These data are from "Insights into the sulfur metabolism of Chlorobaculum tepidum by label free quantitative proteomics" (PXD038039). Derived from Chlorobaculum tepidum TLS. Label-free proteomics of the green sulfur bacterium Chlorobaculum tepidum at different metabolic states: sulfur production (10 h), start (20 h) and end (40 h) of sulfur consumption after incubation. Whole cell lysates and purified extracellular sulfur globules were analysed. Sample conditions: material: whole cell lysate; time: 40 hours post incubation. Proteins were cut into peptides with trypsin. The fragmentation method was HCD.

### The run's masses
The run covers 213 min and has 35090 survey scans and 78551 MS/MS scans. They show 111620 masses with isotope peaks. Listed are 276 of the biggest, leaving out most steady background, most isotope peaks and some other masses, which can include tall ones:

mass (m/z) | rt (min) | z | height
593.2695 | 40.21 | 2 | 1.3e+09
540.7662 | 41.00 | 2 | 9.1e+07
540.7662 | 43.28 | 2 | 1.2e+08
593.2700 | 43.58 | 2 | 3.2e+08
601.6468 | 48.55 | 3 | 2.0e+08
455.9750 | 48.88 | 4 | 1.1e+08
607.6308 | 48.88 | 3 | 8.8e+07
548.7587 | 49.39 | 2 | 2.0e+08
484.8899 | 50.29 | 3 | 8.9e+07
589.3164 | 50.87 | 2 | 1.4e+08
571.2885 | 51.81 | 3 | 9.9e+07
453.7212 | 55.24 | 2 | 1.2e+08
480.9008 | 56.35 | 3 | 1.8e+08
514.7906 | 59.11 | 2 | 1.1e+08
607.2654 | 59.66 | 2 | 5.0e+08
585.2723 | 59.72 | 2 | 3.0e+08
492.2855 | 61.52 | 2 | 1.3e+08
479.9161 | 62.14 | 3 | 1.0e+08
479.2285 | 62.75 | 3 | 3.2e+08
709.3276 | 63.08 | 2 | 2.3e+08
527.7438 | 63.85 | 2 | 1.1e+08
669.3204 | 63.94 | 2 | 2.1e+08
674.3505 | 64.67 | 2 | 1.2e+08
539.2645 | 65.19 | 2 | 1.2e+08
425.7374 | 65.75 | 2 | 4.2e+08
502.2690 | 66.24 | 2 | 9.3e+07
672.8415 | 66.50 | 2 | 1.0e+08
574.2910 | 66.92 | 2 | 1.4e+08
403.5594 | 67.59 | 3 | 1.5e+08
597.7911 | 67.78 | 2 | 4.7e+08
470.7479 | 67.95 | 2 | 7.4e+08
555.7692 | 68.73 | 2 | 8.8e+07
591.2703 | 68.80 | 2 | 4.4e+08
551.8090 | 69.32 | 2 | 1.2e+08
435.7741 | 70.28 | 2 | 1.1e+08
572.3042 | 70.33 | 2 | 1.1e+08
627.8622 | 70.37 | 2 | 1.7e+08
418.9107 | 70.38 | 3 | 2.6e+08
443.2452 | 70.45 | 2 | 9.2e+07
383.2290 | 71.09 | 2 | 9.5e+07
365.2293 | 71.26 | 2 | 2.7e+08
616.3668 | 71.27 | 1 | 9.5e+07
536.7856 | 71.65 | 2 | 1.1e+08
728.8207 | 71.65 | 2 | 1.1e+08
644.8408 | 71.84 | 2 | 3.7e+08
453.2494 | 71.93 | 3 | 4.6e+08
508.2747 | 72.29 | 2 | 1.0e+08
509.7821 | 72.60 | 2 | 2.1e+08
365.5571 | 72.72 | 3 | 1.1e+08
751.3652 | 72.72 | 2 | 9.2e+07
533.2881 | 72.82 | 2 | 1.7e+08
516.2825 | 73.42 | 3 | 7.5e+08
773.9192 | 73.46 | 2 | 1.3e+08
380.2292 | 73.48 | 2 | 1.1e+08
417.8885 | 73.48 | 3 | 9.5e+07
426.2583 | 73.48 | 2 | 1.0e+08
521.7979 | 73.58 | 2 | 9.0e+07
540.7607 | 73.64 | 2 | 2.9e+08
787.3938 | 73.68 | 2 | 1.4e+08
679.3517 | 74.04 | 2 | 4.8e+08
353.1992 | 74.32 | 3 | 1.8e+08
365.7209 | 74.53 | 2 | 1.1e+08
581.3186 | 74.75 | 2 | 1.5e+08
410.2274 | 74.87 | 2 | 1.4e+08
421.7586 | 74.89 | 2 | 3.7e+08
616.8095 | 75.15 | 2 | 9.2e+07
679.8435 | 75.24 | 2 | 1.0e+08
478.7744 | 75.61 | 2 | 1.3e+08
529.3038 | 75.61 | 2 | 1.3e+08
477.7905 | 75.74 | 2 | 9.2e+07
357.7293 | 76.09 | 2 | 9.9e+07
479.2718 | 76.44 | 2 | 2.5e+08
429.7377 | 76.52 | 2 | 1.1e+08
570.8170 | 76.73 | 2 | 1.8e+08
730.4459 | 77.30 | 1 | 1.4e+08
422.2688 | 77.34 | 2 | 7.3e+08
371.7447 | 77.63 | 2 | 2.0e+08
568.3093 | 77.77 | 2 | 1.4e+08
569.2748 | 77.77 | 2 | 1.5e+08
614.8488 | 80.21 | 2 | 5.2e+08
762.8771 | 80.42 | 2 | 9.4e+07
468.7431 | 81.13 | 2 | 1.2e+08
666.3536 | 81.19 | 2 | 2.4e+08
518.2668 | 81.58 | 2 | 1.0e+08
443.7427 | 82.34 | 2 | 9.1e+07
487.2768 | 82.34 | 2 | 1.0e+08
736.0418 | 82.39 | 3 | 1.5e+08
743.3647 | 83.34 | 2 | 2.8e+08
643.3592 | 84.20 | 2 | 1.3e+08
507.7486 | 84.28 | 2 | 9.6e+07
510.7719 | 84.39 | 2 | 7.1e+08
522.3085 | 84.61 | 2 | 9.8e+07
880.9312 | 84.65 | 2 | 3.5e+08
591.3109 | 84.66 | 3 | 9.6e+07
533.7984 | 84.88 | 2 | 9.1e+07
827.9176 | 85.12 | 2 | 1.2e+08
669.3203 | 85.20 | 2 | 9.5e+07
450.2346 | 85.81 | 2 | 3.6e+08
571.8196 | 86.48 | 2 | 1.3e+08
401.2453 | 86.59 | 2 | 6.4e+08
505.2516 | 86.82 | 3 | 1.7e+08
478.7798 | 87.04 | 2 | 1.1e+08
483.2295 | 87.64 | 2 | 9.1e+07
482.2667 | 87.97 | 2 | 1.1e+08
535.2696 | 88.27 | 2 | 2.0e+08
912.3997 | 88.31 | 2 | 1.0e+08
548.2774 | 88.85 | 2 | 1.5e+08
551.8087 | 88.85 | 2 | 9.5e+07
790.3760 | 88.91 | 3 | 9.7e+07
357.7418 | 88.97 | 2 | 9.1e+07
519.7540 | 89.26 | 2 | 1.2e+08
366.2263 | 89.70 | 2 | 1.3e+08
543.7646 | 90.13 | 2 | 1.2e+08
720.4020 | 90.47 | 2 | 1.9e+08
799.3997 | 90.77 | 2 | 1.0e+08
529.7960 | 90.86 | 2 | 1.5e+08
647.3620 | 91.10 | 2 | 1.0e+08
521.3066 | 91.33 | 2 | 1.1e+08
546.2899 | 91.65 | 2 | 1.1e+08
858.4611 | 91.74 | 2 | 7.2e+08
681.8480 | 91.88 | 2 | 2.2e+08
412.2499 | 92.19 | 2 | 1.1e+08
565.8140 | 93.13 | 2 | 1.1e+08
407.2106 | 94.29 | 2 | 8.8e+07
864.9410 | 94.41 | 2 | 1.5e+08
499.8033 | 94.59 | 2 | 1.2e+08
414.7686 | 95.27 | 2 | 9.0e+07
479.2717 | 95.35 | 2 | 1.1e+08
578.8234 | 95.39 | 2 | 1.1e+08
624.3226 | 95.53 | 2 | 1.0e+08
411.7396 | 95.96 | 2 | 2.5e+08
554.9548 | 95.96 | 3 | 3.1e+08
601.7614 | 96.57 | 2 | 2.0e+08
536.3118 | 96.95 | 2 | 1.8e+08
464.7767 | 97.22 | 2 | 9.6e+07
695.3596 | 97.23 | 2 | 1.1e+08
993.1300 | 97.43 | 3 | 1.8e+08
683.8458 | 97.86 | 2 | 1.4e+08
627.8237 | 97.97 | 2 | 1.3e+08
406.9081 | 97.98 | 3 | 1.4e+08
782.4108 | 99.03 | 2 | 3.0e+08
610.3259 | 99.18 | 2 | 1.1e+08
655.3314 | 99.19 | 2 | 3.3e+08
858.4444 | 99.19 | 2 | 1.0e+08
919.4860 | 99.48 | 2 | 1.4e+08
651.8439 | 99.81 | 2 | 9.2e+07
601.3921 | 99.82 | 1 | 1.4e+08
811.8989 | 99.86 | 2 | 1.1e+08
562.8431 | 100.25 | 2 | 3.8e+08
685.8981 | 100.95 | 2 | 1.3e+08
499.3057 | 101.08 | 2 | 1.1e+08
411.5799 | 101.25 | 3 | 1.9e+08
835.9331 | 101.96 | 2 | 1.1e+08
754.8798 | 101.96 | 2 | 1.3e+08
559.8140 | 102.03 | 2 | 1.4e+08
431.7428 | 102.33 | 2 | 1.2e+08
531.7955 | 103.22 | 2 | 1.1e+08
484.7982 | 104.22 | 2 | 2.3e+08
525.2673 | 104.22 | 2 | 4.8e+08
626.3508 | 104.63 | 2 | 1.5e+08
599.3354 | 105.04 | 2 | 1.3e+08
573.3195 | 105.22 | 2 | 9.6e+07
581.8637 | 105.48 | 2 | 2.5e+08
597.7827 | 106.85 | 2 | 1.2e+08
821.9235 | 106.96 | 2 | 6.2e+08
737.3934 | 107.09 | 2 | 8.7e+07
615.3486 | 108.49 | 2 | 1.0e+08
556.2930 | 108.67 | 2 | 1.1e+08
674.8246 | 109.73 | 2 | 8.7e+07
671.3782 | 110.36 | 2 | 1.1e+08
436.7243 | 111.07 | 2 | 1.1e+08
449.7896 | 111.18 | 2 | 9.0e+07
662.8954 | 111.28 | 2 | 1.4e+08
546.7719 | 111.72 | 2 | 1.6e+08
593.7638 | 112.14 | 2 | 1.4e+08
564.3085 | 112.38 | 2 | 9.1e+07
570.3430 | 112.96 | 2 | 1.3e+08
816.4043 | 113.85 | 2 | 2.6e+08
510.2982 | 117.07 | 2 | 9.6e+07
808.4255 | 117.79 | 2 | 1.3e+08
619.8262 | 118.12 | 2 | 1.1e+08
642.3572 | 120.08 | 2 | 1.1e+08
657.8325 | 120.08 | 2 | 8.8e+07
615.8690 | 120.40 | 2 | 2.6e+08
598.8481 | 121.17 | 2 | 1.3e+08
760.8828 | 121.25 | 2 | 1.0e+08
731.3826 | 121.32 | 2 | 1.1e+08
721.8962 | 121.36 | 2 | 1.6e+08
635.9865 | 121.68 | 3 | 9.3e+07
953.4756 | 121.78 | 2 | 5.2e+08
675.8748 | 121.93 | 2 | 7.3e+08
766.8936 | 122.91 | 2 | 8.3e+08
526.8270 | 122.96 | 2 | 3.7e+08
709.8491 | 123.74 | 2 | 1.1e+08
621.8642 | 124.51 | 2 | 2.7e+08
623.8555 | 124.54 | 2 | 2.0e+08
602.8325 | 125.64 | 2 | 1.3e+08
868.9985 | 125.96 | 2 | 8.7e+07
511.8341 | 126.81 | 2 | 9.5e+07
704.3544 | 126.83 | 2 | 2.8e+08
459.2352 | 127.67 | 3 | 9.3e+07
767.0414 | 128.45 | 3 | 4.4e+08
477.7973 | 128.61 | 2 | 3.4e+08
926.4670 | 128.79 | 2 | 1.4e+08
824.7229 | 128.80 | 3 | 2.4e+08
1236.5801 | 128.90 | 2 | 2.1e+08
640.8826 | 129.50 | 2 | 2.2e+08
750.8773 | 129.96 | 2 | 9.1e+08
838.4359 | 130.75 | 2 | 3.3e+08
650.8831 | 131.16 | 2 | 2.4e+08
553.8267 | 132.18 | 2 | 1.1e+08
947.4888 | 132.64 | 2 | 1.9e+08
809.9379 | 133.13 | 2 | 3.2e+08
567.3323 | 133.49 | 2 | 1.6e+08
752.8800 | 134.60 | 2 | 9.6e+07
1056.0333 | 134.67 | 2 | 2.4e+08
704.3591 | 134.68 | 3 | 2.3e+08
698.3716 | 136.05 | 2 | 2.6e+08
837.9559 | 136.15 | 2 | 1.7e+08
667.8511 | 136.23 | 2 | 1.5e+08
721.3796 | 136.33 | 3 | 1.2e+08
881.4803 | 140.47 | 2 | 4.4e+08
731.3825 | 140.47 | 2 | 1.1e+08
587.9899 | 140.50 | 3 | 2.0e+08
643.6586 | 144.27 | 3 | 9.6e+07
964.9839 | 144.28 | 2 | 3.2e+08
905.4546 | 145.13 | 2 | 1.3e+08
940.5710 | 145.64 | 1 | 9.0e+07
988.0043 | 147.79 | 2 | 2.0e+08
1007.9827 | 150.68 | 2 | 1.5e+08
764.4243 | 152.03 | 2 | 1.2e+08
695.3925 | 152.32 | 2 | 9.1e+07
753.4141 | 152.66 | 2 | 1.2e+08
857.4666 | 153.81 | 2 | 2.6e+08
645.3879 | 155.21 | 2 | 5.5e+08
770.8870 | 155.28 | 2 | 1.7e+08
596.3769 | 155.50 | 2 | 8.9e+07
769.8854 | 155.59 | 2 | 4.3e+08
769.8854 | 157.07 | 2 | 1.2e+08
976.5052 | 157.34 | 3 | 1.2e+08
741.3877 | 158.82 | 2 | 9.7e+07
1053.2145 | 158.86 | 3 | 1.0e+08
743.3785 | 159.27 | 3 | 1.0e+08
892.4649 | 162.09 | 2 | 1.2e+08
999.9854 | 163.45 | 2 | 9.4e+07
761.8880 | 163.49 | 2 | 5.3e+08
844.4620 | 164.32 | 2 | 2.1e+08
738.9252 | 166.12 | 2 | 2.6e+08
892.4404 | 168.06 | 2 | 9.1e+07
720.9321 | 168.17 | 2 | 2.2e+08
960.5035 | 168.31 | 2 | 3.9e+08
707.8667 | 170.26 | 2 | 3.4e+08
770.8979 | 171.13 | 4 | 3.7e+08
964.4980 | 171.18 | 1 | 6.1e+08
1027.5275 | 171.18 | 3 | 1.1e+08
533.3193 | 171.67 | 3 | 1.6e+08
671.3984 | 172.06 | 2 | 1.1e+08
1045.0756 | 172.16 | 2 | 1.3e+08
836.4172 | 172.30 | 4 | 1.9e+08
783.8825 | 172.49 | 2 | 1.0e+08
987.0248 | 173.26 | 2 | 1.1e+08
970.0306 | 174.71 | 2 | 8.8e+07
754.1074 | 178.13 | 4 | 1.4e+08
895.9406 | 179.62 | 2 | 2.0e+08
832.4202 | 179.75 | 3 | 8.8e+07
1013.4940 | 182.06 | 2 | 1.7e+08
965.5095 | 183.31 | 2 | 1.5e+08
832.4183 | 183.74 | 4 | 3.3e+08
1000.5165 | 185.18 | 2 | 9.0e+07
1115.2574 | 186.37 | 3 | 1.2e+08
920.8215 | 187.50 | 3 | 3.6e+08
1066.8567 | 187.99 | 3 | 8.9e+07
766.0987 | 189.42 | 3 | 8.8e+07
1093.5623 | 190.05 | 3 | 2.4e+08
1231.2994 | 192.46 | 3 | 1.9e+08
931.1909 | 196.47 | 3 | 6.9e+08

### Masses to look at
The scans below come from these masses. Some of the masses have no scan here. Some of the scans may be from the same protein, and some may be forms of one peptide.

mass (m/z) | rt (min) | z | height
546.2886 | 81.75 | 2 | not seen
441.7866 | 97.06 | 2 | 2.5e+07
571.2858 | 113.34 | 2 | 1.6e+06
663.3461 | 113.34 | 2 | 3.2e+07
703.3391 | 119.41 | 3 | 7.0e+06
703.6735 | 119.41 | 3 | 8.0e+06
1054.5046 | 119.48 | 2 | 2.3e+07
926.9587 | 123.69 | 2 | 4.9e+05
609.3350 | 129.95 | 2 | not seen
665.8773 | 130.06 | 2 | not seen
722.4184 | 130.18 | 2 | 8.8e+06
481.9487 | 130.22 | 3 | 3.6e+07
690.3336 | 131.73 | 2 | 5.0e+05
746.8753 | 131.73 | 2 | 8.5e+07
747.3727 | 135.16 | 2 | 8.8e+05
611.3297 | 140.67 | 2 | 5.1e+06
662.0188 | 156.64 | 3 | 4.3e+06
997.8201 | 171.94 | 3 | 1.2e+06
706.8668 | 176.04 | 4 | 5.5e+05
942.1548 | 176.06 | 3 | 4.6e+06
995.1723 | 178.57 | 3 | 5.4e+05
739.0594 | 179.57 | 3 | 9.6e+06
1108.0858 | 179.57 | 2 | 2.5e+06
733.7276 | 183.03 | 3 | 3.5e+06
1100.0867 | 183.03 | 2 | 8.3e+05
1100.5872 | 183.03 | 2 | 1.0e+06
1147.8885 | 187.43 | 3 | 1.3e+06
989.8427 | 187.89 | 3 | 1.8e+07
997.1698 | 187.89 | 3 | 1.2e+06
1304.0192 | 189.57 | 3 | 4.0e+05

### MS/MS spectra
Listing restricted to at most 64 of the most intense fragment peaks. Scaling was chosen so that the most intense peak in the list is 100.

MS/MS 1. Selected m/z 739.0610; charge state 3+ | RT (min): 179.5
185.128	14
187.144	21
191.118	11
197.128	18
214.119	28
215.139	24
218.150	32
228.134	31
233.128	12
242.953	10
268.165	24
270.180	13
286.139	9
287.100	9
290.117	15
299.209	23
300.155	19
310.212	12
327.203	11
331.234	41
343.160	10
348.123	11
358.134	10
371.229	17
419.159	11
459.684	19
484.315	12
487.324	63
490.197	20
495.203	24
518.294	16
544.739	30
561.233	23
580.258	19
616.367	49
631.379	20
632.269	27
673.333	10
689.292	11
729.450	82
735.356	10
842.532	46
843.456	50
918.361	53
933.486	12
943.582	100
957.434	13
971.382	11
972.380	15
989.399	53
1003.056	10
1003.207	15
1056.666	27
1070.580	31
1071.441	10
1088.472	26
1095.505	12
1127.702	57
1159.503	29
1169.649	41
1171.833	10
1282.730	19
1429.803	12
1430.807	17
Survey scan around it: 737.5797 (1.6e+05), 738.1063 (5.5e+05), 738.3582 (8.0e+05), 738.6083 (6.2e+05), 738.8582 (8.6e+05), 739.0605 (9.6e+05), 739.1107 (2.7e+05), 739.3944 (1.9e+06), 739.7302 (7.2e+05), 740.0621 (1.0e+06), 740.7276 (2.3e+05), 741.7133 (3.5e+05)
First choice: AAAEM[Oxidation]AAGNDAVAITLLEGVLAK [0.99]
Protein: Thioredoxin (CT1215, Q8KD40)
Peak assignments: 943.582: y9 | 729.450: y7 | 487.324: y5 | 1127.702: y11 | 989.399: b11 | 918.361: b10 | 616.367: y6 | 842.532: y8 | 331.234: y3 | 218.150: y2 | 1159.503: b13 | 214.119: b3 | 1056.666: y10 | 632.269: b7 | 1088.472: b12 | 215.139: internal IT | 561.233: b6 | 187.144: internal IT-28 | 490.197: b5 | 300.155: internal LEG | 197.128: internal IT-18 | 290.117: internal M[Oxidation]AA | 972.380: b11-17 | 185.128: internal AI | 270.180: internal GVL | 1095.505: b13-64 | 971.382: b11-18 | 689.292: b8 | 348.123: internal AEM[Oxidation] | 419.159: internal AAEM[Oxidation] | 1071.441: b12-17 | 358.134: internal AGND | 343.160: b4 | 286.139: internal DAV | 287.100: internal GND
Likely co-fragmented peptide: LGGVVASMAFIVNLPDIGGEKK (3+), giving 228.134: b3 | 327.203: b4 | 518.294: y5 | 631.379: y6 | 843.456: y8 | 933.486: b10 | 1070.580: y10 | 1169.649: y11 | 1282.730: y12 | 1429.803: y13

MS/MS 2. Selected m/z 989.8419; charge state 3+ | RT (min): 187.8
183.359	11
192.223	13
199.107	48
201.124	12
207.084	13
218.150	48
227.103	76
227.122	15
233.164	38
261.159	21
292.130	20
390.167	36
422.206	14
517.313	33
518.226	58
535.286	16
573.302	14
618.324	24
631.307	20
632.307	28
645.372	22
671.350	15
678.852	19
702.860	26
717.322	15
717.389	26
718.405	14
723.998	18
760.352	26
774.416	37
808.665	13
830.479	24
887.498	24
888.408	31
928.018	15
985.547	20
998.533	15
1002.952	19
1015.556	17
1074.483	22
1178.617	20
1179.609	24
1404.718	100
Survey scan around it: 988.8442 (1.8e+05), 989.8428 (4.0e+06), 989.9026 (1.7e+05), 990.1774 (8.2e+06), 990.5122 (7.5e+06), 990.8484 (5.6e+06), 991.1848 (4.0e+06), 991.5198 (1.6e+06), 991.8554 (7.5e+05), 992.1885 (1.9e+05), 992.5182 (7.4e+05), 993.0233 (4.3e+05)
First choice: LFSNGVVIDEFTGALPEYQIEQWLAK [0.90]
Protein: Thioredoxin (CT1215, Q8KD40)
Peak assignments: 1404.718: y11 | 227.103: internal PE | 518.226: internal PEYQ | 218.150: y2 | 199.107: internal PE-28 | 233.164: a2 | 774.416: y6 | 390.167: internal PEY | 517.313: y4 | 760.352: internal PEYQIE | 717.389: b7 | 702.860: y11^2 | 830.479: b8 | 887.498: y7 | 618.324: b6 | 645.372: y5 | 261.159: b2 | 631.307: internal PEYQI | 1178.617: y9 | 292.130: internal YQ | 1015.556: y8 | 998.533: y8-17 | 201.124: y2-17

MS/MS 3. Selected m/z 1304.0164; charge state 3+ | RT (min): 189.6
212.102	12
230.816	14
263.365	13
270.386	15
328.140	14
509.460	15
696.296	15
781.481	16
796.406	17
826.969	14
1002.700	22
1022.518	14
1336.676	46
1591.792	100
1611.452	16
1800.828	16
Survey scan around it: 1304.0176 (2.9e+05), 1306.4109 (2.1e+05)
First choice: LLLLGAEAVAQGAIDAGLSGVYAYPGTPSTEITEYIQR picked at isotope +2 [0.60]
Protein: Indolepyruvate oxidoreductase subunit IorA (CT0114, Q8KG54), if the peptide is right
Peak assignments: 1591.792: y14 | 1336.676: y11 | 796.406: y14^2 | 781.481: b8

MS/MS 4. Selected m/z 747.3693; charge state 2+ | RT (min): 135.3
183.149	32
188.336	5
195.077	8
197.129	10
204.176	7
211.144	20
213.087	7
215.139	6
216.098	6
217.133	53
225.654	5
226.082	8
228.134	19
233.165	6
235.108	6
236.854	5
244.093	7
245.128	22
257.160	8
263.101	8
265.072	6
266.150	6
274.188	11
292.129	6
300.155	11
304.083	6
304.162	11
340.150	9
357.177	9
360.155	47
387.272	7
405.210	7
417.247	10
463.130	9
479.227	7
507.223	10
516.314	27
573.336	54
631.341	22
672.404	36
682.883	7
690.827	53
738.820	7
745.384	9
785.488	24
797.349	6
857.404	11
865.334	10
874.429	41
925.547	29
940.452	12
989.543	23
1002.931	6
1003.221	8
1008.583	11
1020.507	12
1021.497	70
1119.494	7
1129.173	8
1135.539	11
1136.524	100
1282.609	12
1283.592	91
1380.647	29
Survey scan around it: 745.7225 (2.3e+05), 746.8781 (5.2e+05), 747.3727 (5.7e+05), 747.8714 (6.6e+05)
First choice: IPFDFQ[Deamidated]NDVIER [0.75]; else IPFDFQN[Deamidated]DVIER [0.25]
The fragments leave the site open.
Protein: Thioredoxin (CT1215, Q8KD40)
Peak assignments (top candidate): 1136.524: y9 | 1283.592: y10 | 1021.497: y8 | 217.133: internal PF-28 | 690.827: y11^2 | 360.155: internal PFD | 874.429: y7 | 183.149: a2 | 1380.647: y11 | 516.314: y4 | 631.341: y5 | 245.128: internal PF | 211.144: b2 | 304.162: y2 | 857.404: y7-17 | 507.223: internal PFDF | 417.247: y3 | 745.384: y6 | 263.101: internal FD | 244.093: internal Q[Deamidated]N | 1119.494: y9-17 | 235.108: internal FD-28 | 216.098: internal Q[Deamidated]N-28

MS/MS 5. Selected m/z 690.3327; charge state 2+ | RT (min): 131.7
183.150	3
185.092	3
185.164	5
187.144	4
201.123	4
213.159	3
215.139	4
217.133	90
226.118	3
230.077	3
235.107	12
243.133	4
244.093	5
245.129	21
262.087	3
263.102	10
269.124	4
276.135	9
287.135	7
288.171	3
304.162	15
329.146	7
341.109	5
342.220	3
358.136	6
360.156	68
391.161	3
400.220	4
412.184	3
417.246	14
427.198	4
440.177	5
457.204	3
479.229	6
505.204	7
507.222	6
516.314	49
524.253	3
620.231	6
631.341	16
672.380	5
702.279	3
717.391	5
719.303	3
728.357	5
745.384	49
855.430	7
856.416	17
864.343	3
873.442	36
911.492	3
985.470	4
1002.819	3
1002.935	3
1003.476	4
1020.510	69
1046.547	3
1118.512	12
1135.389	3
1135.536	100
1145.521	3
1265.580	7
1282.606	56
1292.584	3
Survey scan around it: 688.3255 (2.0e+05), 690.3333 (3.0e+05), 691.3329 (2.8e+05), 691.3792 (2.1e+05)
First choice: PFDFQNDVIER [0.99]
Protein: Thioredoxin (CT1215, Q8KD40)
Peak assignments: 1135.536: y9 | 217.133: a2 | 1020.510: y8 | 360.156: b3 | 1282.606: y10 | 516.314: y4 | 745.384: y6 | 873.442: y7 | 245.129: b2 | 856.416: y7-17 | 631.341: y5 | 304.162: y2 | 417.246: y3 | 235.107: internal FD-28 | 1118.512: y9-17 | 263.102: internal FD | 276.135: internal FQ | 287.135: y2-17 | 855.430: y7-18 | 1265.580: y10-17 | 329.146: internal NDV | 505.204: internal DFQN | 479.229: a4 | 358.136: internal QND | 507.222: b4 | 185.164: internal VI-28 | 728.357: y6-17 | 1003.476: y8-17 | 400.220: y3-17 | 215.139: internal IE-28 | 243.133: internal IE | 230.077: internal ND | 213.159: internal VI | 457.204: internal QNDV | 391.161: internal DFQ

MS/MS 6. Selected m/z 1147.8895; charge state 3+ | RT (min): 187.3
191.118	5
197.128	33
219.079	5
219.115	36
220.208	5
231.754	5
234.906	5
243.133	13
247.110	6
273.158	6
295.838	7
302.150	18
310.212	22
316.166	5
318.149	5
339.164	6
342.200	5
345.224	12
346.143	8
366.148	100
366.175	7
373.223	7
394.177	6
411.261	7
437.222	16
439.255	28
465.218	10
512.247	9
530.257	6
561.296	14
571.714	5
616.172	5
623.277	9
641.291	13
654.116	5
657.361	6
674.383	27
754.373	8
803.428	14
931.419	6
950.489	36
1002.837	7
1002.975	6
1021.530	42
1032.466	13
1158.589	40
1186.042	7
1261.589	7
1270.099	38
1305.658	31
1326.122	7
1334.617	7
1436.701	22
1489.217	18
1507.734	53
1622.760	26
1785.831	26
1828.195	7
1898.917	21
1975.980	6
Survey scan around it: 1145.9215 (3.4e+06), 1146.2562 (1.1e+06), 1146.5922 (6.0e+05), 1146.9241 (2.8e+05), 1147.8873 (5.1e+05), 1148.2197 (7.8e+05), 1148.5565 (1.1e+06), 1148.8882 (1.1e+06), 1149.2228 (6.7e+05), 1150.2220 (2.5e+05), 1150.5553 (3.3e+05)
First choice: FAM[Oxidation]VPVLEPASQQELYDAMFHAFELSEAVR [0.99]
Protein: Indolepyruvate oxidoreductase subunit IorA (CT0114, Q8KG54)
Peak assignments: 366.148: b3 | 1507.734: y13 | 1021.530: y9 | 1158.589: b11 | 1270.099: y22^2 | 219.115: b2 | 950.489: y8 | 197.128: internal VP | 1305.658: y11 | 439.255: internal PVLE | 674.383: y6 | 1622.760: y14 | 1785.831: y15 | 310.212: internal PVL | 1436.701: y12 | 1898.917: y16 | 302.150: b3-64 | 1489.217: y26^2 | 437.222: a4 | 561.296: y5 | 803.428: y7 | 243.133: internal LE | 641.291: internal PASQQE | 345.224: y3 | 465.218: b4 | 512.247: internal PASQQ | 754.373: y13^2 | 1334.617: y23^2 | 1186.042: y20^2 | 1261.589: y22-17^2 | 1326.122: y23-17^2 | 657.361: y6-17 | 247.110: internal M[Oxidation]V | 219.079: internal AM[Oxidation] | 318.149: internal AM[Oxidation]V | 191.118: a2 | 342.200: internal VLE

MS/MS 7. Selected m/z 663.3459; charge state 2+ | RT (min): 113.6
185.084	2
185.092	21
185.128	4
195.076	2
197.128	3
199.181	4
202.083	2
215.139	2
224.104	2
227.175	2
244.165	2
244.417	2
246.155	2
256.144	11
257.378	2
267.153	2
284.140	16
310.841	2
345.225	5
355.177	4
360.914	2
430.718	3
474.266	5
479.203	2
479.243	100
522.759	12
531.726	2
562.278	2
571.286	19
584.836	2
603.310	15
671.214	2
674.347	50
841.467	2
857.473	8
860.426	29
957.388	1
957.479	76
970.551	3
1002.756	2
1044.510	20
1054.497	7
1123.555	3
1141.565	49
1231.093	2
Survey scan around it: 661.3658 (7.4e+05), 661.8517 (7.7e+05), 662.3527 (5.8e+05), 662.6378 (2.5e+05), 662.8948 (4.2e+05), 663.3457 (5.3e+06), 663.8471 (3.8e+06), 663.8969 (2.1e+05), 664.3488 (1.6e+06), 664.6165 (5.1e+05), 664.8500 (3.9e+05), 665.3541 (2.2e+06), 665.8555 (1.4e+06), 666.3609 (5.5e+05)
First choice: ALPSPWAEEVAR [0.99]
Protein: Thioredoxin (CT1215, Q8KD40)
Peak assignments: 479.243: y8^2 | 957.479: y8 | 674.347: y6 | 1141.565: y10 | 860.426: y7 | 185.092: internal PS | 1044.510: y9 | 571.286: y10^2 | 284.140: internal PW | 603.310: y5 | 522.759: y9^2 | 256.144: internal PW-28 | 474.266: y4 | 345.225: y3 | 185.128: b2 | 355.177: internal PWA | 430.718: y7^2 | 1123.555: y10-18 | 562.278: y10-18^2 | 246.155: y2

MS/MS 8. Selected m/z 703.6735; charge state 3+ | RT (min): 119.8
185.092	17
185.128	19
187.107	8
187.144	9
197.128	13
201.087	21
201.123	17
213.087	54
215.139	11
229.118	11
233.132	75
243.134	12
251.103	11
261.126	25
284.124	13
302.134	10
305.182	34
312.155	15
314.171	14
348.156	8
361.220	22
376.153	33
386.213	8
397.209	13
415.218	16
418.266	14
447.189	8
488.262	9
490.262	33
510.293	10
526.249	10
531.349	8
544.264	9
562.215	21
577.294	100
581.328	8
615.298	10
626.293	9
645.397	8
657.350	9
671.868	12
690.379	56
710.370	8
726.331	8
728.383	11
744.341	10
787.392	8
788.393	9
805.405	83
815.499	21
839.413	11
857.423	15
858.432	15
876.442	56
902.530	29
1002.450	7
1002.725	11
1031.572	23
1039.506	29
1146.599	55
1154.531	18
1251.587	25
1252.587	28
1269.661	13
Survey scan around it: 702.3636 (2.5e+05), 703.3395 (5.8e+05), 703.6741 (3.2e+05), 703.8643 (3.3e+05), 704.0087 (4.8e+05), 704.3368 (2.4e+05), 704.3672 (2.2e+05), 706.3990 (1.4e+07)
First choice: LAETLEAEPDYADLSESVR picked at isotope +1 [0.99]
Protein: Thioredoxin (CT1215, Q8KD40)
Peak assignments: 577.294: y5 | 805.405: y7 | 876.442: y8 | 690.379: y6 | 213.087: internal PD | 376.153: internal PDY | 490.262: y4 | 1039.506: y9 | 1252.587: y11+i | 1251.587: y11 | 361.220: y3 | 562.215: internal PDYAD | 201.087: internal AE | 185.128: b2 | 1154.531: y10 | 185.092: internal PD-28 | 201.123: internal LS | 415.218: b4 | 858.432: y8-18 | 857.423: b8 | 314.171: b3 | 284.124: internal AET-18 | 197.128: internal TL-18 | 397.209: b4-18 | 243.134: internal LE | 215.139: internal TL | 728.383: b7 | 229.118: internal DL | 839.413: b8-18 | 510.293: b5-18 | 302.134: internal AET | 626.293: y11^2 | 657.350: b6 | 187.144: internal TL-28 | 788.393: y7-18+i | 710.370: b7-18 | 787.392: y7-18 | 726.331: y13^2 | 447.189: internal PDYA | 187.107: internal SV

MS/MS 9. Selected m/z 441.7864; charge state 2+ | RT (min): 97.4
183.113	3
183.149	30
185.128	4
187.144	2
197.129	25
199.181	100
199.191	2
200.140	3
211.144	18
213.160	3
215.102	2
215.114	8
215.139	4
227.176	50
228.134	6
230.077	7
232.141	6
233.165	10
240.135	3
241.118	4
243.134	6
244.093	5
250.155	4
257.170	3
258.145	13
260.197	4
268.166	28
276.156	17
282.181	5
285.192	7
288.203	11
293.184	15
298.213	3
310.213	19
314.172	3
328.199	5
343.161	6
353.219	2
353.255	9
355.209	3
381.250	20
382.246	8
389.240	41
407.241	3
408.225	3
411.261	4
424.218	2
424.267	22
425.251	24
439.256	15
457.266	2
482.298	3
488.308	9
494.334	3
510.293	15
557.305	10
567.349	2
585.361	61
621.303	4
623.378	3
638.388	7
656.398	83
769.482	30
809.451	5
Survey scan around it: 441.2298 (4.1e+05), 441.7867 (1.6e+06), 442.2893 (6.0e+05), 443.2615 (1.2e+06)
First choice: ILAPVLEK [0.99]
Protein: Thioredoxin (CT1215, Q8KD40)
Peak assignments: 199.181: a2 | 656.398: y6 | 585.361: y5 | 227.176: b2 | 389.240: y3 | 769.482: y7 | 268.166: internal APV | 197.129: internal PV | 381.250: internal LAPV | 310.213: internal PVL | 276.156: y2 | 439.256: internal PVLE | 293.184: y5^2 | 258.145: y2-18 | 488.308: y4 | 638.388: y6-18 | 243.134: internal LE | 282.181: internal LAP | 215.139: internal LE-28 | 185.128: internal LA | 494.334: b5 | 213.160: internal VL | 298.213: b3 | 567.349: y5-18

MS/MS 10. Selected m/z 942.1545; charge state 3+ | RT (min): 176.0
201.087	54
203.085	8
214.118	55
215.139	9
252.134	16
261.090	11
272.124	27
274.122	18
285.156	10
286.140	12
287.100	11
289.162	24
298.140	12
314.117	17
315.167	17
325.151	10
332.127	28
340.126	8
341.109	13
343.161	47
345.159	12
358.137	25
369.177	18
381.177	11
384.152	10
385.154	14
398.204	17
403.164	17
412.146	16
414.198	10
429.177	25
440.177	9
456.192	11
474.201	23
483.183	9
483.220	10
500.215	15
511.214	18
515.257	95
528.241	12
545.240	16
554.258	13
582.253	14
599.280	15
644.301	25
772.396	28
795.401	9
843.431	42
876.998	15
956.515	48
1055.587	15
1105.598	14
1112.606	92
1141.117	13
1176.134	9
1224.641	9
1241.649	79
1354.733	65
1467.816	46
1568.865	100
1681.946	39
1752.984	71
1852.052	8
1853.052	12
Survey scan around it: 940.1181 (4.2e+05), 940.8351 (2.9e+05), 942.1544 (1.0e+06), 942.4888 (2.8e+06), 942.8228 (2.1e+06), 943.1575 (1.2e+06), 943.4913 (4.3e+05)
First choice: AAAEMAAGNDAVAITLLEGVLAKEPENR [0.99]
Protein: Thioredoxin (CT1215, Q8KD40)
Peak assignments: 1568.865: y14 | 515.257: y4 | 1112.606: y10 | 1241.649: y11 | 1752.984: y16 | 1354.733: y12 | 214.118: b3 | 201.087: internal AE | 956.515: y8 | 343.161: b4 | 1467.816: y13 | 843.431: y7 | 1681.946: y15 | 332.127: internal AEM | 772.396: y6 | 272.124: internal AAE | 358.137: internal AGND | 644.301: y5 | 289.162: y2 | 474.201: b5 | 274.122: internal MAA | 315.167: a4 | 314.117: internal AEM-18 | 403.164: internal AAEM | 545.240: b6 | 876.998: y16^2 | 1055.587: y9 | 286.140: internal DAV | 1853.052: y17+i | 456.192: b5-18 | 287.100: internal GND | 261.090: internal EM | 325.151: b4-18 | 215.139: internal IT | 1176.134: y23^2 | 1852.052: y17 | 203.085: internal MA

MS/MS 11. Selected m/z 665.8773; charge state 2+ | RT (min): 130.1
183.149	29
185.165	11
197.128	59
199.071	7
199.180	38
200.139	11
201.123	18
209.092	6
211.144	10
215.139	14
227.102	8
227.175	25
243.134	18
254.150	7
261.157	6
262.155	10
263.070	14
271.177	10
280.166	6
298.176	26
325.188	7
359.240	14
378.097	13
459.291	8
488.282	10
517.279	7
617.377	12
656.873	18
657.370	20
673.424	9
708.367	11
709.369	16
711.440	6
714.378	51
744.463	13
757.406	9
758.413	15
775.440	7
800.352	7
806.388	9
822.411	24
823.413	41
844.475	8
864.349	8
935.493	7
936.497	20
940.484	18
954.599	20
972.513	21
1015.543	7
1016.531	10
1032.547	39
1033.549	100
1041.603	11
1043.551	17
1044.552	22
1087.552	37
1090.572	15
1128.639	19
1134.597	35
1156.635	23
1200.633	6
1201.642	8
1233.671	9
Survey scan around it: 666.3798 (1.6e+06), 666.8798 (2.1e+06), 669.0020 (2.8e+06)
First choice: ILFSRPEEALR [0.99]
Protein: Thioredoxin (CT1215, Q8KD40)
Peak assignments: 714.378: y6 | 199.180: a2 | 1087.552: y9-17 | 227.175: b2 | 1156.635: b10 | 1044.552: b9+i | 972.513: b8 | 657.370: parent-17^2 | 1128.639: a10 | 656.873: parent-18^2 | 940.484: y8-17 | 1043.551: b9 | 359.240: y3 | 617.377: b5 | 271.177: y2-17 | 488.282: y4 | 1201.642: y10-17+i | 1200.633: y10-17

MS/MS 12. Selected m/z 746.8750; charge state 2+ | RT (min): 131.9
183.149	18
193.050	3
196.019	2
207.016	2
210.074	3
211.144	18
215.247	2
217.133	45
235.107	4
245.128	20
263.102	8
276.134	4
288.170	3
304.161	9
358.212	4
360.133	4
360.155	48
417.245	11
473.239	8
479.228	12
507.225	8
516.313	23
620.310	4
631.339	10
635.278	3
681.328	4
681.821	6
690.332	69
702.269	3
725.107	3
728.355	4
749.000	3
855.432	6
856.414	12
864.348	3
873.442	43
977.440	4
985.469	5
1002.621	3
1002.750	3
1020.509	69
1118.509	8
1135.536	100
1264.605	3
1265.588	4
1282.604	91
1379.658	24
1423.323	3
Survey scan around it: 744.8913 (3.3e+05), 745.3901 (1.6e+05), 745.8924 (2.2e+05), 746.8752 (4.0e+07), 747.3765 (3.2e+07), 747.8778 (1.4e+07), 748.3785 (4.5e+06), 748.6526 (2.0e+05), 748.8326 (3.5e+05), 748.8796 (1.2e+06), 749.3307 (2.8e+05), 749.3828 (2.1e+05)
Relative to scan 5, the neutral mass is about 113.08 Da heavier. The two peak together, so the shorter may have broken off the longer in the ion source. Recurring here: scan 5's y2, y3, y4, y5, y7, y8, y9 and y10. Moved by the same mass: scan 5's b2 to 358.212 (b3 here), b3 to 473.239 (b4 here), b4 to 620.310 (b5 here).
First choice: IPFDFQNDVIER [0.99]
Protein: Thioredoxin (CT1215, Q8KD40)
Peak assignments: 1135.536: y9 | 1282.604: y10 | 1020.509: y8 | 690.332: y11^2 | 360.155: internal PFD | 217.133: internal PF-28 | 873.442: y7 | 1379.658: y11 | 516.313: y4 | 245.128: internal PF | 183.149: a2 | 211.144: b2 | 856.414: y7-17 | 417.245: y3 | 631.339: y5 | 304.161: y2 | 1118.509: y9-17 | 473.239: b4 | 507.225: internal PFDF | 263.102: internal FD | 855.432: y7-18 | 681.821: y11-17^2 | 358.212: b3 | 620.310: b5 | 235.107: internal FD-28 | 1265.588: y10-17 | 977.440: b8 | 681.328: y11-18^2 | 728.355: y6-17 | 276.134: internal FQ | 1264.605: y10-18 | 635.278: internal PFDFQ

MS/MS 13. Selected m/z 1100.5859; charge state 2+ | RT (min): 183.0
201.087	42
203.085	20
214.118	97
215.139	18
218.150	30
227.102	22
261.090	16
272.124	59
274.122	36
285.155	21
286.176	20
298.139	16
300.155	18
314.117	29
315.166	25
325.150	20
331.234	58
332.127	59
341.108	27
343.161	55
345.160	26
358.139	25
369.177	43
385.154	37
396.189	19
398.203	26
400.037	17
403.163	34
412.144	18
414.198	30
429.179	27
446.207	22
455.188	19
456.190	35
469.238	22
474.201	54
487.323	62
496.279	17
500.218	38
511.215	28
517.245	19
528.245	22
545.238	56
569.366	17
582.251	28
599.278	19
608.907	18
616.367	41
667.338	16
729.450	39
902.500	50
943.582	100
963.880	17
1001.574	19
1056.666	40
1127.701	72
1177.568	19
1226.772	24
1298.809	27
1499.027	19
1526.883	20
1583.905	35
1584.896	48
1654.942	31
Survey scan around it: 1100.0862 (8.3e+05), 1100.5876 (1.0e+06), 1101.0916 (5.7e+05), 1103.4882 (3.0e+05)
First choice: AAAEMAAGNDAVAITLLEGVLAK picked at isotope +1 [0.99]
Protein: Thioredoxin (CT1215, Q8KD40)
Peak assignments: 943.582: y9 | 214.118: b3 | 1127.701: y11 | 487.323: y5 | 332.127: internal AEM | 272.124: internal AAE | 331.234: y3 | 545.238: b6 | 343.161: b4 | 474.201: b5 | 1584.896: y16+i | 201.087: internal AE | 616.367: y6 | 1056.666: y10 | 729.450: y7 | 274.122: internal MAA | 456.190: b5-18 | 1583.905: y16 | 403.163: internal AAEM | 1654.942: y17 | 218.150: y2 | 314.117: internal AEM-18 | 315.166: a4 | 1226.772: y12 | 446.207: a5 | 1526.883: y15 | 325.150: b4-18 | 203.085: internal MA | 286.176: internal AIT | 517.245: a6 | 300.155: internal LEG | 215.139: internal IT | 261.090: internal EM

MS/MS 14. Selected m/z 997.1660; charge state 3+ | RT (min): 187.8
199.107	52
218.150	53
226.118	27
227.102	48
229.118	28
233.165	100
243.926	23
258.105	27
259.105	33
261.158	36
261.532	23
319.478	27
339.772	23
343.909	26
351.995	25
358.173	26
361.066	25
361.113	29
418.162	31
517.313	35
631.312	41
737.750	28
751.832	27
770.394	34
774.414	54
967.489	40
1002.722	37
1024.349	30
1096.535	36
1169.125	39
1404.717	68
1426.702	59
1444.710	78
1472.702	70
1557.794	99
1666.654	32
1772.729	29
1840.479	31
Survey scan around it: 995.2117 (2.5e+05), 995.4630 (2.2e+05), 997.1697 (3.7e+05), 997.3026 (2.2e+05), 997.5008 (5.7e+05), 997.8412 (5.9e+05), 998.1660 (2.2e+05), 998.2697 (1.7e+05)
First choice: LFSNGVVIDEFTGALPEYQIEQWLAK with a sodium ion in place of a proton (+21.982 Da) (unlocalised) [0.40]
Protein: Thioredoxin (CT1215, Q8KD40), if the peptide is right
Peak assignments: 233.165: a2 | 1444.710: a14 | 1472.702: b14 | 1404.717: y11 | 774.414: y6 | 218.150: y2 | 631.312: internal PEYQI | 967.489: b9 | 261.158: b2 | 1096.535: b10 | 517.313: y4 | 259.105: internal SNG | 358.173: internal SNGV

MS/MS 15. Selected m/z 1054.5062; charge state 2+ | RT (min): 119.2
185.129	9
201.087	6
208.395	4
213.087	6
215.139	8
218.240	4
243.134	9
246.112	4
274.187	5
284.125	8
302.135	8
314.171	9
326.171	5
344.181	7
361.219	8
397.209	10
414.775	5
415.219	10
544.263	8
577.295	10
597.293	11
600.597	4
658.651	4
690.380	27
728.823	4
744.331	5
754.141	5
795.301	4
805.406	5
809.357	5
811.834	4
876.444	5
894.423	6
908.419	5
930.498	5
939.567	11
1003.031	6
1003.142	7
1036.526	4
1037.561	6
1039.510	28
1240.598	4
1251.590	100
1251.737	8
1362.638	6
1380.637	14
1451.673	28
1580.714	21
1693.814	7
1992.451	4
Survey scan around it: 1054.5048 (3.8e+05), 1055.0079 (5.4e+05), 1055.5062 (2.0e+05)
First choice: LAETLEAEPDYADLSESVR [0.99]
Protein: Thioredoxin (CT1215, Q8KD40)
Peak assignments: 1251.590: y11 | 1451.673: y13 | 1039.510: y9 | 690.380: y6 | 1580.714: y14 | 1380.637: y12 | 397.209: b4-18 | 415.219: b4 | 577.295: y5 | 314.171: b3 | 185.129: b2 | 243.134: internal LE | 215.139: internal TL | 302.135: internal AET | 361.219: y3 | 284.125: internal AET-18 | 344.181: internal ETL | 1693.814: y15 | 213.087: internal PD | 201.087: internal AE | 876.444: y8 | 805.406: y7 | 326.171: internal ETL-18 | 274.187: y2

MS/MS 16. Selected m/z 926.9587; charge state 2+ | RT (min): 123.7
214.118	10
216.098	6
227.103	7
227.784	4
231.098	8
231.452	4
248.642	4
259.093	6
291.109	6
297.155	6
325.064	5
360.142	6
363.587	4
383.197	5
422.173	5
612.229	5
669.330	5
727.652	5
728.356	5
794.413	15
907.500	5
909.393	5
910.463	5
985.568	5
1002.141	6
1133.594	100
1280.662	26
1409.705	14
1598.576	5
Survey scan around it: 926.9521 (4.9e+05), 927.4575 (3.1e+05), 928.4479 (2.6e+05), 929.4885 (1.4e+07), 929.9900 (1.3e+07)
First choice: VNTEEFPEISAQYGIR [0.90]
Protein: Thioredoxin (CT1215, Q8KD40)
Peak assignments: 1133.594: y10 | 1280.662: y11 | 794.413: y7 | 1409.705: y12 | 214.118: b2 | 231.098: internal TE | 227.103: internal PE | 297.155: b3-18 | 216.098: internal NT | 360.142: internal TEE | 259.093: internal EE | 907.500: y8

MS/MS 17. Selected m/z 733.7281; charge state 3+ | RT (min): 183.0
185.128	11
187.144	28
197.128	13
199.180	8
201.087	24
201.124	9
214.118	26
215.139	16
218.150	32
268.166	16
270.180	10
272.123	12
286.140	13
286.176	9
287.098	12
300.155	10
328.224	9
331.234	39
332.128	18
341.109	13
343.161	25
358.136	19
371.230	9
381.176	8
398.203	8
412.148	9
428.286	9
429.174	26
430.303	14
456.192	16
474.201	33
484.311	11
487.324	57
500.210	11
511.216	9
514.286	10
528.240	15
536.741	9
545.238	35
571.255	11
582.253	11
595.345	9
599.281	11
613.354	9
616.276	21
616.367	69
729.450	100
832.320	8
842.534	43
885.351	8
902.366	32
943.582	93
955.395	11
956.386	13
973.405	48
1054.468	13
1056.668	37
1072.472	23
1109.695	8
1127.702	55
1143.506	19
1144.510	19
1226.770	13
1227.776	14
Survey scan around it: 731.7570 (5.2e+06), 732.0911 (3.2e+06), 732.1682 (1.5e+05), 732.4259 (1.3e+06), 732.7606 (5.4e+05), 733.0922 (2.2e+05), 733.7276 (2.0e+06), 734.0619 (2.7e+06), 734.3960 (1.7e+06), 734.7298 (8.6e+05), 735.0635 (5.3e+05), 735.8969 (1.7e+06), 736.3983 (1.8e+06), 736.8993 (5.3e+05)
Against scan 1, the neutral mass is about 16.00 Da lighter. Recurring here: that scan's y3, y5, y6, y7, y8, y9, y10 and y11. Shifted by that mass: that scan's b5 to 474.201, b6 to 545.238, b7 to 616.276, b10 to 902.366, b11 to 973.405.
First choice: AAAEMAAGNDAVAITLLEGVLAK [0.99]
Protein: Thioredoxin (CT1215, Q8KD40)
Peak assignments: 729.450: y7 | 943.582: y9 | 616.367: y6 | 487.324: y5 | 1127.702: y11 | 973.405: b11 | 842.534: y8 | 331.234: y3 | 1056.668: y10 | 545.238: b6 | 474.201: b5 | 218.150: y2 | 902.366: b10 | 187.144: internal IT-28 | 214.118: b3 | 343.161: b4 | 201.087: internal AE | 1072.472: b12 | 616.276: b7 | 1144.510: b13+i | 1143.506: b13 | 358.136: internal AGND | 332.128: internal AEM | 456.192: b5-18 | 215.139: internal IT | 268.166: internal AIT-18 | 430.303: y4 | 1227.776: y12+i | 1226.770: y12 | 197.128: internal IT-18 | 1054.468: b12-18 | 956.386: b11-17 | 286.140: internal DAV | 272.123: internal AAE | 287.098: internal GND | 185.128: internal AI | 955.395: b11-18 | 300.155: internal LEG | 270.180: internal GVL | 286.176: internal AIT | 201.124: y2-17 | 328.224: internal ITL | 1109.695: y11-18

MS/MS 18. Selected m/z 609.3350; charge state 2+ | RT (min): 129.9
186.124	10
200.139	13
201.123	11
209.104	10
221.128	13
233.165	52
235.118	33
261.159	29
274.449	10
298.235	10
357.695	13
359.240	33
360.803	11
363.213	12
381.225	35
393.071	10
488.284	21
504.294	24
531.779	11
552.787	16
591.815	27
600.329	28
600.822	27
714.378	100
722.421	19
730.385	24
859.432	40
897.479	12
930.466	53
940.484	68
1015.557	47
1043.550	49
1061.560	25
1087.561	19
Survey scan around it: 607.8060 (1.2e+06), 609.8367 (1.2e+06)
Against scan 11, the neutral mass is about 113.08 Da lighter. Shared peaks include scan 11's y3, y4 and y6. Moved by the same mass: scan 11's b5 to 504.294 (b4 here), b8 to 859.432 (b7 here), b9 to 930.466 (b8 here), b10 to 1043.550 (b9 here).
First choice: LFSRPEEALR [0.99]
Protein: Thioredoxin (CT1215, Q8KD40)
Peak assignments: 714.378: y6 | 940.484: y8-17 | 930.466: b8 | 233.165: a2 | 1043.550: b9 | 1015.557: a9 | 859.432: b7 | 359.240: y3 | 261.159: b2 | 600.329: parent-18^2 | 600.822: parent-17^2 | 730.385: b6 | 504.294: b4 | 488.284: y4 | 1087.561: y9-17 | 552.787: y9^2 | 357.695: y6^2

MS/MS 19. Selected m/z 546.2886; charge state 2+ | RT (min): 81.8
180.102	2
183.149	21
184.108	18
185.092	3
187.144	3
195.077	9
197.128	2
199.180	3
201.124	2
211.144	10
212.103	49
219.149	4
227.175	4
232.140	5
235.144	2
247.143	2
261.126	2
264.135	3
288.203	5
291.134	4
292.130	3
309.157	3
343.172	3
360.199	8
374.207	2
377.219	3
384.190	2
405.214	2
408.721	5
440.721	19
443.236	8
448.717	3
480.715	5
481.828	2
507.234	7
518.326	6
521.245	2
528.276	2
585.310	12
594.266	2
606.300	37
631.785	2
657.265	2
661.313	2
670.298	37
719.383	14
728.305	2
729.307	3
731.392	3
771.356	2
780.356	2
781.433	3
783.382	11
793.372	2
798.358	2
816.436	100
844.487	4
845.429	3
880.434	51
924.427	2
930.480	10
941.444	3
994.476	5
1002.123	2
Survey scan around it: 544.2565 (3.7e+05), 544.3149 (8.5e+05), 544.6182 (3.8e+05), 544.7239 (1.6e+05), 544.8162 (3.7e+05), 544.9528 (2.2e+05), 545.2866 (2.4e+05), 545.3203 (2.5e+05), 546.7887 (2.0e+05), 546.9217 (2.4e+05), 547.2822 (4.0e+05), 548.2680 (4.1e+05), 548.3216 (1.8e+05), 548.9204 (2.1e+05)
First choice: FVLM[Oxidation]PQNAR [0.90]
Protein: Indolepyruvate oxidoreductase subunit IorA (CT0114, Q8KG54)
Peak assignments: 585.310: y5 | 360.199: y3 | 219.149: a2 | 781.433: y7-64 | 845.429: y7 | 343.172: y3-17 | 247.143: b2

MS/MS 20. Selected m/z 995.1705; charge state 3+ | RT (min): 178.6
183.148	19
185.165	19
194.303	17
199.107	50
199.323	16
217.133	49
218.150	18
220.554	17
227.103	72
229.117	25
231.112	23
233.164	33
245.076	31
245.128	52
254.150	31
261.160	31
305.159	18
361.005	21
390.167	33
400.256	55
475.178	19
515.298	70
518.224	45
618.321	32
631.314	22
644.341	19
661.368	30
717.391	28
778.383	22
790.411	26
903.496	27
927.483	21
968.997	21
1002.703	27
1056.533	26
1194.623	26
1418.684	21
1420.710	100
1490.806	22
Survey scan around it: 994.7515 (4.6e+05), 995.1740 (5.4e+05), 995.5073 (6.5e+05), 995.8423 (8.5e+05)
First choice: LFSNGVVIDEFTGALPEYQIEQW[Oxidation]LAK [0.40]
Protein: Thioredoxin (CT1215, Q8KD40), if the peptide is right
Peak assignments: 1420.710: y11 | 515.298: y4-18 | 518.224: internal PEYQ | 390.167: internal PEY | 233.164: a2 | 618.321: b6 | 261.160: b2 | 661.368: y5 | 717.391: b7 | 903.496: y7 | 1056.533: b10-18 | 1194.623: y9 | 790.411: y6 | 927.483: b9-18 | 644.341: y5-17 | 218.150: y2

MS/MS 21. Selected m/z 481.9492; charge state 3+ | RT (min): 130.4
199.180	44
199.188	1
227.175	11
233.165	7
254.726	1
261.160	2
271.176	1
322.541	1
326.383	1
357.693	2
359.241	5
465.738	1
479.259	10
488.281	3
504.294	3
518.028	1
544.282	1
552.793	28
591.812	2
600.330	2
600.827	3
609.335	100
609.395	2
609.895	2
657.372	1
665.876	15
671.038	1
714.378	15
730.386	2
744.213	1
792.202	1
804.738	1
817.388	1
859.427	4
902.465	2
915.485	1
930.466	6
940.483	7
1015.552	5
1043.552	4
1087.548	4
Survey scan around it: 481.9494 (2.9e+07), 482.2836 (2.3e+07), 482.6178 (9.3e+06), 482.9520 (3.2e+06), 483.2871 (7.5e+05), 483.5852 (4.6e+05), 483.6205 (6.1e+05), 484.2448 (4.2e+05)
Against scan 11, the neutral mass is about 113.09 Da heavier. Shared peaks include scan 11's b2, y3, y4 and y6.
First choice: LILFSRPEEALR [0.99]
Protein: Thioredoxin (CT1215, Q8KD40)
Peak assignments: 609.335: y10^2 | 199.180: a2 | 552.793: y9^2 | 665.876: y11^2 | 714.378: y6 | 227.175: b2 | 479.259: y8^2 | 940.483: y8-17 | 233.165: internal LF-28 | 359.241: y3 | 1087.548: y9-17 | 600.827: y10-17^2 | 504.294: internal LFSR | 488.281: y4 | 600.330: y10-18^2 | 357.693: y6^2 | 261.160: internal LF | 271.176: y2-17 | 544.282: y9-17^2

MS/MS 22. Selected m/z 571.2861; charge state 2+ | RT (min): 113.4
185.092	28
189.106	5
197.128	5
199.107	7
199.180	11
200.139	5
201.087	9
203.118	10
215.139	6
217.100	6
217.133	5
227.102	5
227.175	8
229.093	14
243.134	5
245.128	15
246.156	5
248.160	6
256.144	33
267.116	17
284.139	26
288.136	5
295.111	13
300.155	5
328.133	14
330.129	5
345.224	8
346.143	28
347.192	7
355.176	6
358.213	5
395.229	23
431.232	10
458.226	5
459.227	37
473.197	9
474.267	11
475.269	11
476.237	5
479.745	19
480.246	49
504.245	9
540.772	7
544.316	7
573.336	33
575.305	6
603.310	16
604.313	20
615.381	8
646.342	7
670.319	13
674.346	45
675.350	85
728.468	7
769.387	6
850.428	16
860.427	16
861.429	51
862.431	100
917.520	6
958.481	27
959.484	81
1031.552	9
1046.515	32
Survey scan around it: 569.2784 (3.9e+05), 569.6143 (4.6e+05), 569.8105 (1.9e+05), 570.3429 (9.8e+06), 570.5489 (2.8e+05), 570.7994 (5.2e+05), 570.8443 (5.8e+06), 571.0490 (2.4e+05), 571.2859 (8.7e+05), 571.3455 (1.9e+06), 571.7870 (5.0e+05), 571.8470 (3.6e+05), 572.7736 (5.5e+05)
Compared with scan 7, this peptide measures about 184.12 Da lighter. The two peak together, so the shorter may have broken off the longer in the ion source. The peaks in common include scan 7's y2, y3, y4, y5, y6 and y7.
First choice: PSPWAEEVAR [0.90]
Protein: Thioredoxin (CT1215, Q8KD40)
Peak assignments: 674.346: y6 | 185.092: b2 | 603.310: y5 | 860.427: y7 | 474.267: y4 | 345.224: y3 | 246.156: y2

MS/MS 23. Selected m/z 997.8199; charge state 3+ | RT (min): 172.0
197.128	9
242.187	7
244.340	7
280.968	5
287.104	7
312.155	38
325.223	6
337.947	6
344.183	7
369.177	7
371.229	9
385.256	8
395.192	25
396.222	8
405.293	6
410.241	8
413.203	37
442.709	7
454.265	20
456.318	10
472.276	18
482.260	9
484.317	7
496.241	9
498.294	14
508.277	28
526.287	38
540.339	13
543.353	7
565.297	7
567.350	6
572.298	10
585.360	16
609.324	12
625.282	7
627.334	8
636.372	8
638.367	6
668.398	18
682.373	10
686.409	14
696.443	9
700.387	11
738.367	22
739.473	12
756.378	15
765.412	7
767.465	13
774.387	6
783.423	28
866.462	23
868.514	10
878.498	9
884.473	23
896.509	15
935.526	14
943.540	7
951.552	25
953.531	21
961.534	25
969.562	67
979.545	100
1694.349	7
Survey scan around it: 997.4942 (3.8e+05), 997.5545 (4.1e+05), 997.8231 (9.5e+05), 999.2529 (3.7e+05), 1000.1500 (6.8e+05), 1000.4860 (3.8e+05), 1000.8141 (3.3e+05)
First choice: IQPGFM[Oxidation]DAANEHNDHQLLAGLEKNVGR picked at isotope +1 [0.10]; else IQPGFM[Oxidation]DAANEHN[Deamidated]DHQLLAGLEKNVGR [0.10]; else IQPGFM[Oxidation]DAAN[Deamidated]EHNDHQLLAGLEKNVGR [0.10]
The 1 Da shift has two readings: isotope or deamidation.
Protein: Uncharacterized protein (CT0731, Q8KEF8), if the peptide is right
Peak assignments (top candidate): 472.276: y9^2 | 585.360: y11^2 | 396.222: b4 | 943.540: y9

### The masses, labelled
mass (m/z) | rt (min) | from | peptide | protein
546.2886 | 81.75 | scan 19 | FVLM[Oxidation]PQNAR | Indolepyruvate oxidoreductase subunit IorA (Q8KG54)
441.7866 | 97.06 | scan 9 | ILAPVLEK | Thioredoxin (Q8KD40)
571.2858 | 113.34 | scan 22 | PSPWAEEVAR | Thioredoxin (Q8KD40)
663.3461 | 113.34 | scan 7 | ALPSPWAEEVAR | Thioredoxin (Q8KD40)
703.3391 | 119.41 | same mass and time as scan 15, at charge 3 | LAETLEAEPDYADLSESVR | Thioredoxin (Q8KD40)
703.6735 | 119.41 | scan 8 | LAETLEAEPDYADLSESVR picked at isotope +1 | Thioredoxin (Q8KD40)
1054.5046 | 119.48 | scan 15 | LAETLEAEPDYADLSESVR | Thioredoxin (Q8KD40)
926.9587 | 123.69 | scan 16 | VNTEEFPEISAQYGIR | Thioredoxin (Q8KD40)
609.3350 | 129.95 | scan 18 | LFSRPEEALR | Thioredoxin (Q8KD40)
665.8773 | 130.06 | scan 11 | ILFSRPEEALR | Thioredoxin (Q8KD40)
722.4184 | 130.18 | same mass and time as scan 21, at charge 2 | LILFSRPEEALR | Thioredoxin (Q8KD40)
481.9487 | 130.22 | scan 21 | LILFSRPEEALR | Thioredoxin (Q8KD40)
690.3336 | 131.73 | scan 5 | PFDFQNDVIER | Thioredoxin (Q8KD40)
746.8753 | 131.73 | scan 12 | IPFDFQNDVIER | Thioredoxin (Q8KD40)
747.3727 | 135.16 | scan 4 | IPFDFQ[Deamidated]NDVIER (site uncertain) | Thioredoxin (Q8KD40)
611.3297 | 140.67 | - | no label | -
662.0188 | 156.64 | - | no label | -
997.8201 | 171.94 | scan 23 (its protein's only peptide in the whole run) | IQPGFM[Oxidation]DAANEHNDHQLLAGLEKNVGR picked at isotope +1 (only a guess) | Uncharacterized protein (Q8KEF8), if the peptide is right (rests on one peptide)
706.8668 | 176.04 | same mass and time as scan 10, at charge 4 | AAAEMAAGNDAVAITLLEGVLAKEPENR | Thioredoxin (Q8KD40)
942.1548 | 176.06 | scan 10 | AAAEMAAGNDAVAITLLEGVLAKEPENR | Thioredoxin (Q8KD40)
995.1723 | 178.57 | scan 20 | LFSNGVVIDEFTGALPEYQIEQW[Oxidation]LAK (only a guess) | Thioredoxin (Q8KD40), if the peptide is right
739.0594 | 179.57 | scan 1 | AAAEM[Oxidation]AAGNDAVAITLLEGVLAK | Thioredoxin (Q8KD40)
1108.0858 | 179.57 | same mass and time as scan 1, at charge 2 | AAAEM[Oxidation]AAGNDAVAITLLEGVLAK | Thioredoxin (Q8KD40)
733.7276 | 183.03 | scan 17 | AAAEMAAGNDAVAITLLEGVLAK | Thioredoxin (Q8KD40)
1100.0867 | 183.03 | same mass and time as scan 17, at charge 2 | AAAEMAAGNDAVAITLLEGVLAK | Thioredoxin (Q8KD40)
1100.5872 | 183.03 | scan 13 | AAAEMAAGNDAVAITLLEGVLAK picked at isotope +1 | Thioredoxin (Q8KD40)
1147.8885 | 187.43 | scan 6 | FAM[Oxidation]VPVLEPASQQELYDAMFHAFELSEAVR | Indolepyruvate oxidoreductase subunit IorA (Q8KG54)
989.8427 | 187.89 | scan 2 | LFSNGVVIDEFTGALPEYQIEQWLAK | Thioredoxin (Q8KD40)
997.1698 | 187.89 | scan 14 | LFSNGVVIDEFTGALPEYQIEQWLAK, carrying a sodium ion in place of a proton (+21.982 Da) at an undetermined site (only a guess) | Thioredoxin (Q8KD40), if the peptide is right
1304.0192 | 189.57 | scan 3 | LLLLGAEAVAQGAIDAGLSGVYAYPGTPSTEITEYIQR picked at isotope +2 (uncertain) | Indolepyruvate oxidoreductase subunit IorA (Q8KG54), if the peptide is right

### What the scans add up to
- Scans 1, 2, 4, 5, 7, 8, 9, 10, 11, 12, 13, 15, 16, 17, 18, 21 and 22: 13 peptides of Thioredoxin (CT1215, Q8KD40). These scans cover residues 5-16, 36-43, 57-72, 79-144 and 153-183 of its 268 residues. Scans 14 and 20 may belong here too.
- Scans 6 and 19: 2 peptides of Indolepyruvate oxidoreductase subunit IorA (CT0114, Q8KG54). These scans cover residues 130-159 and 197-205 of its 536 residues. Scan 3 may belong here too.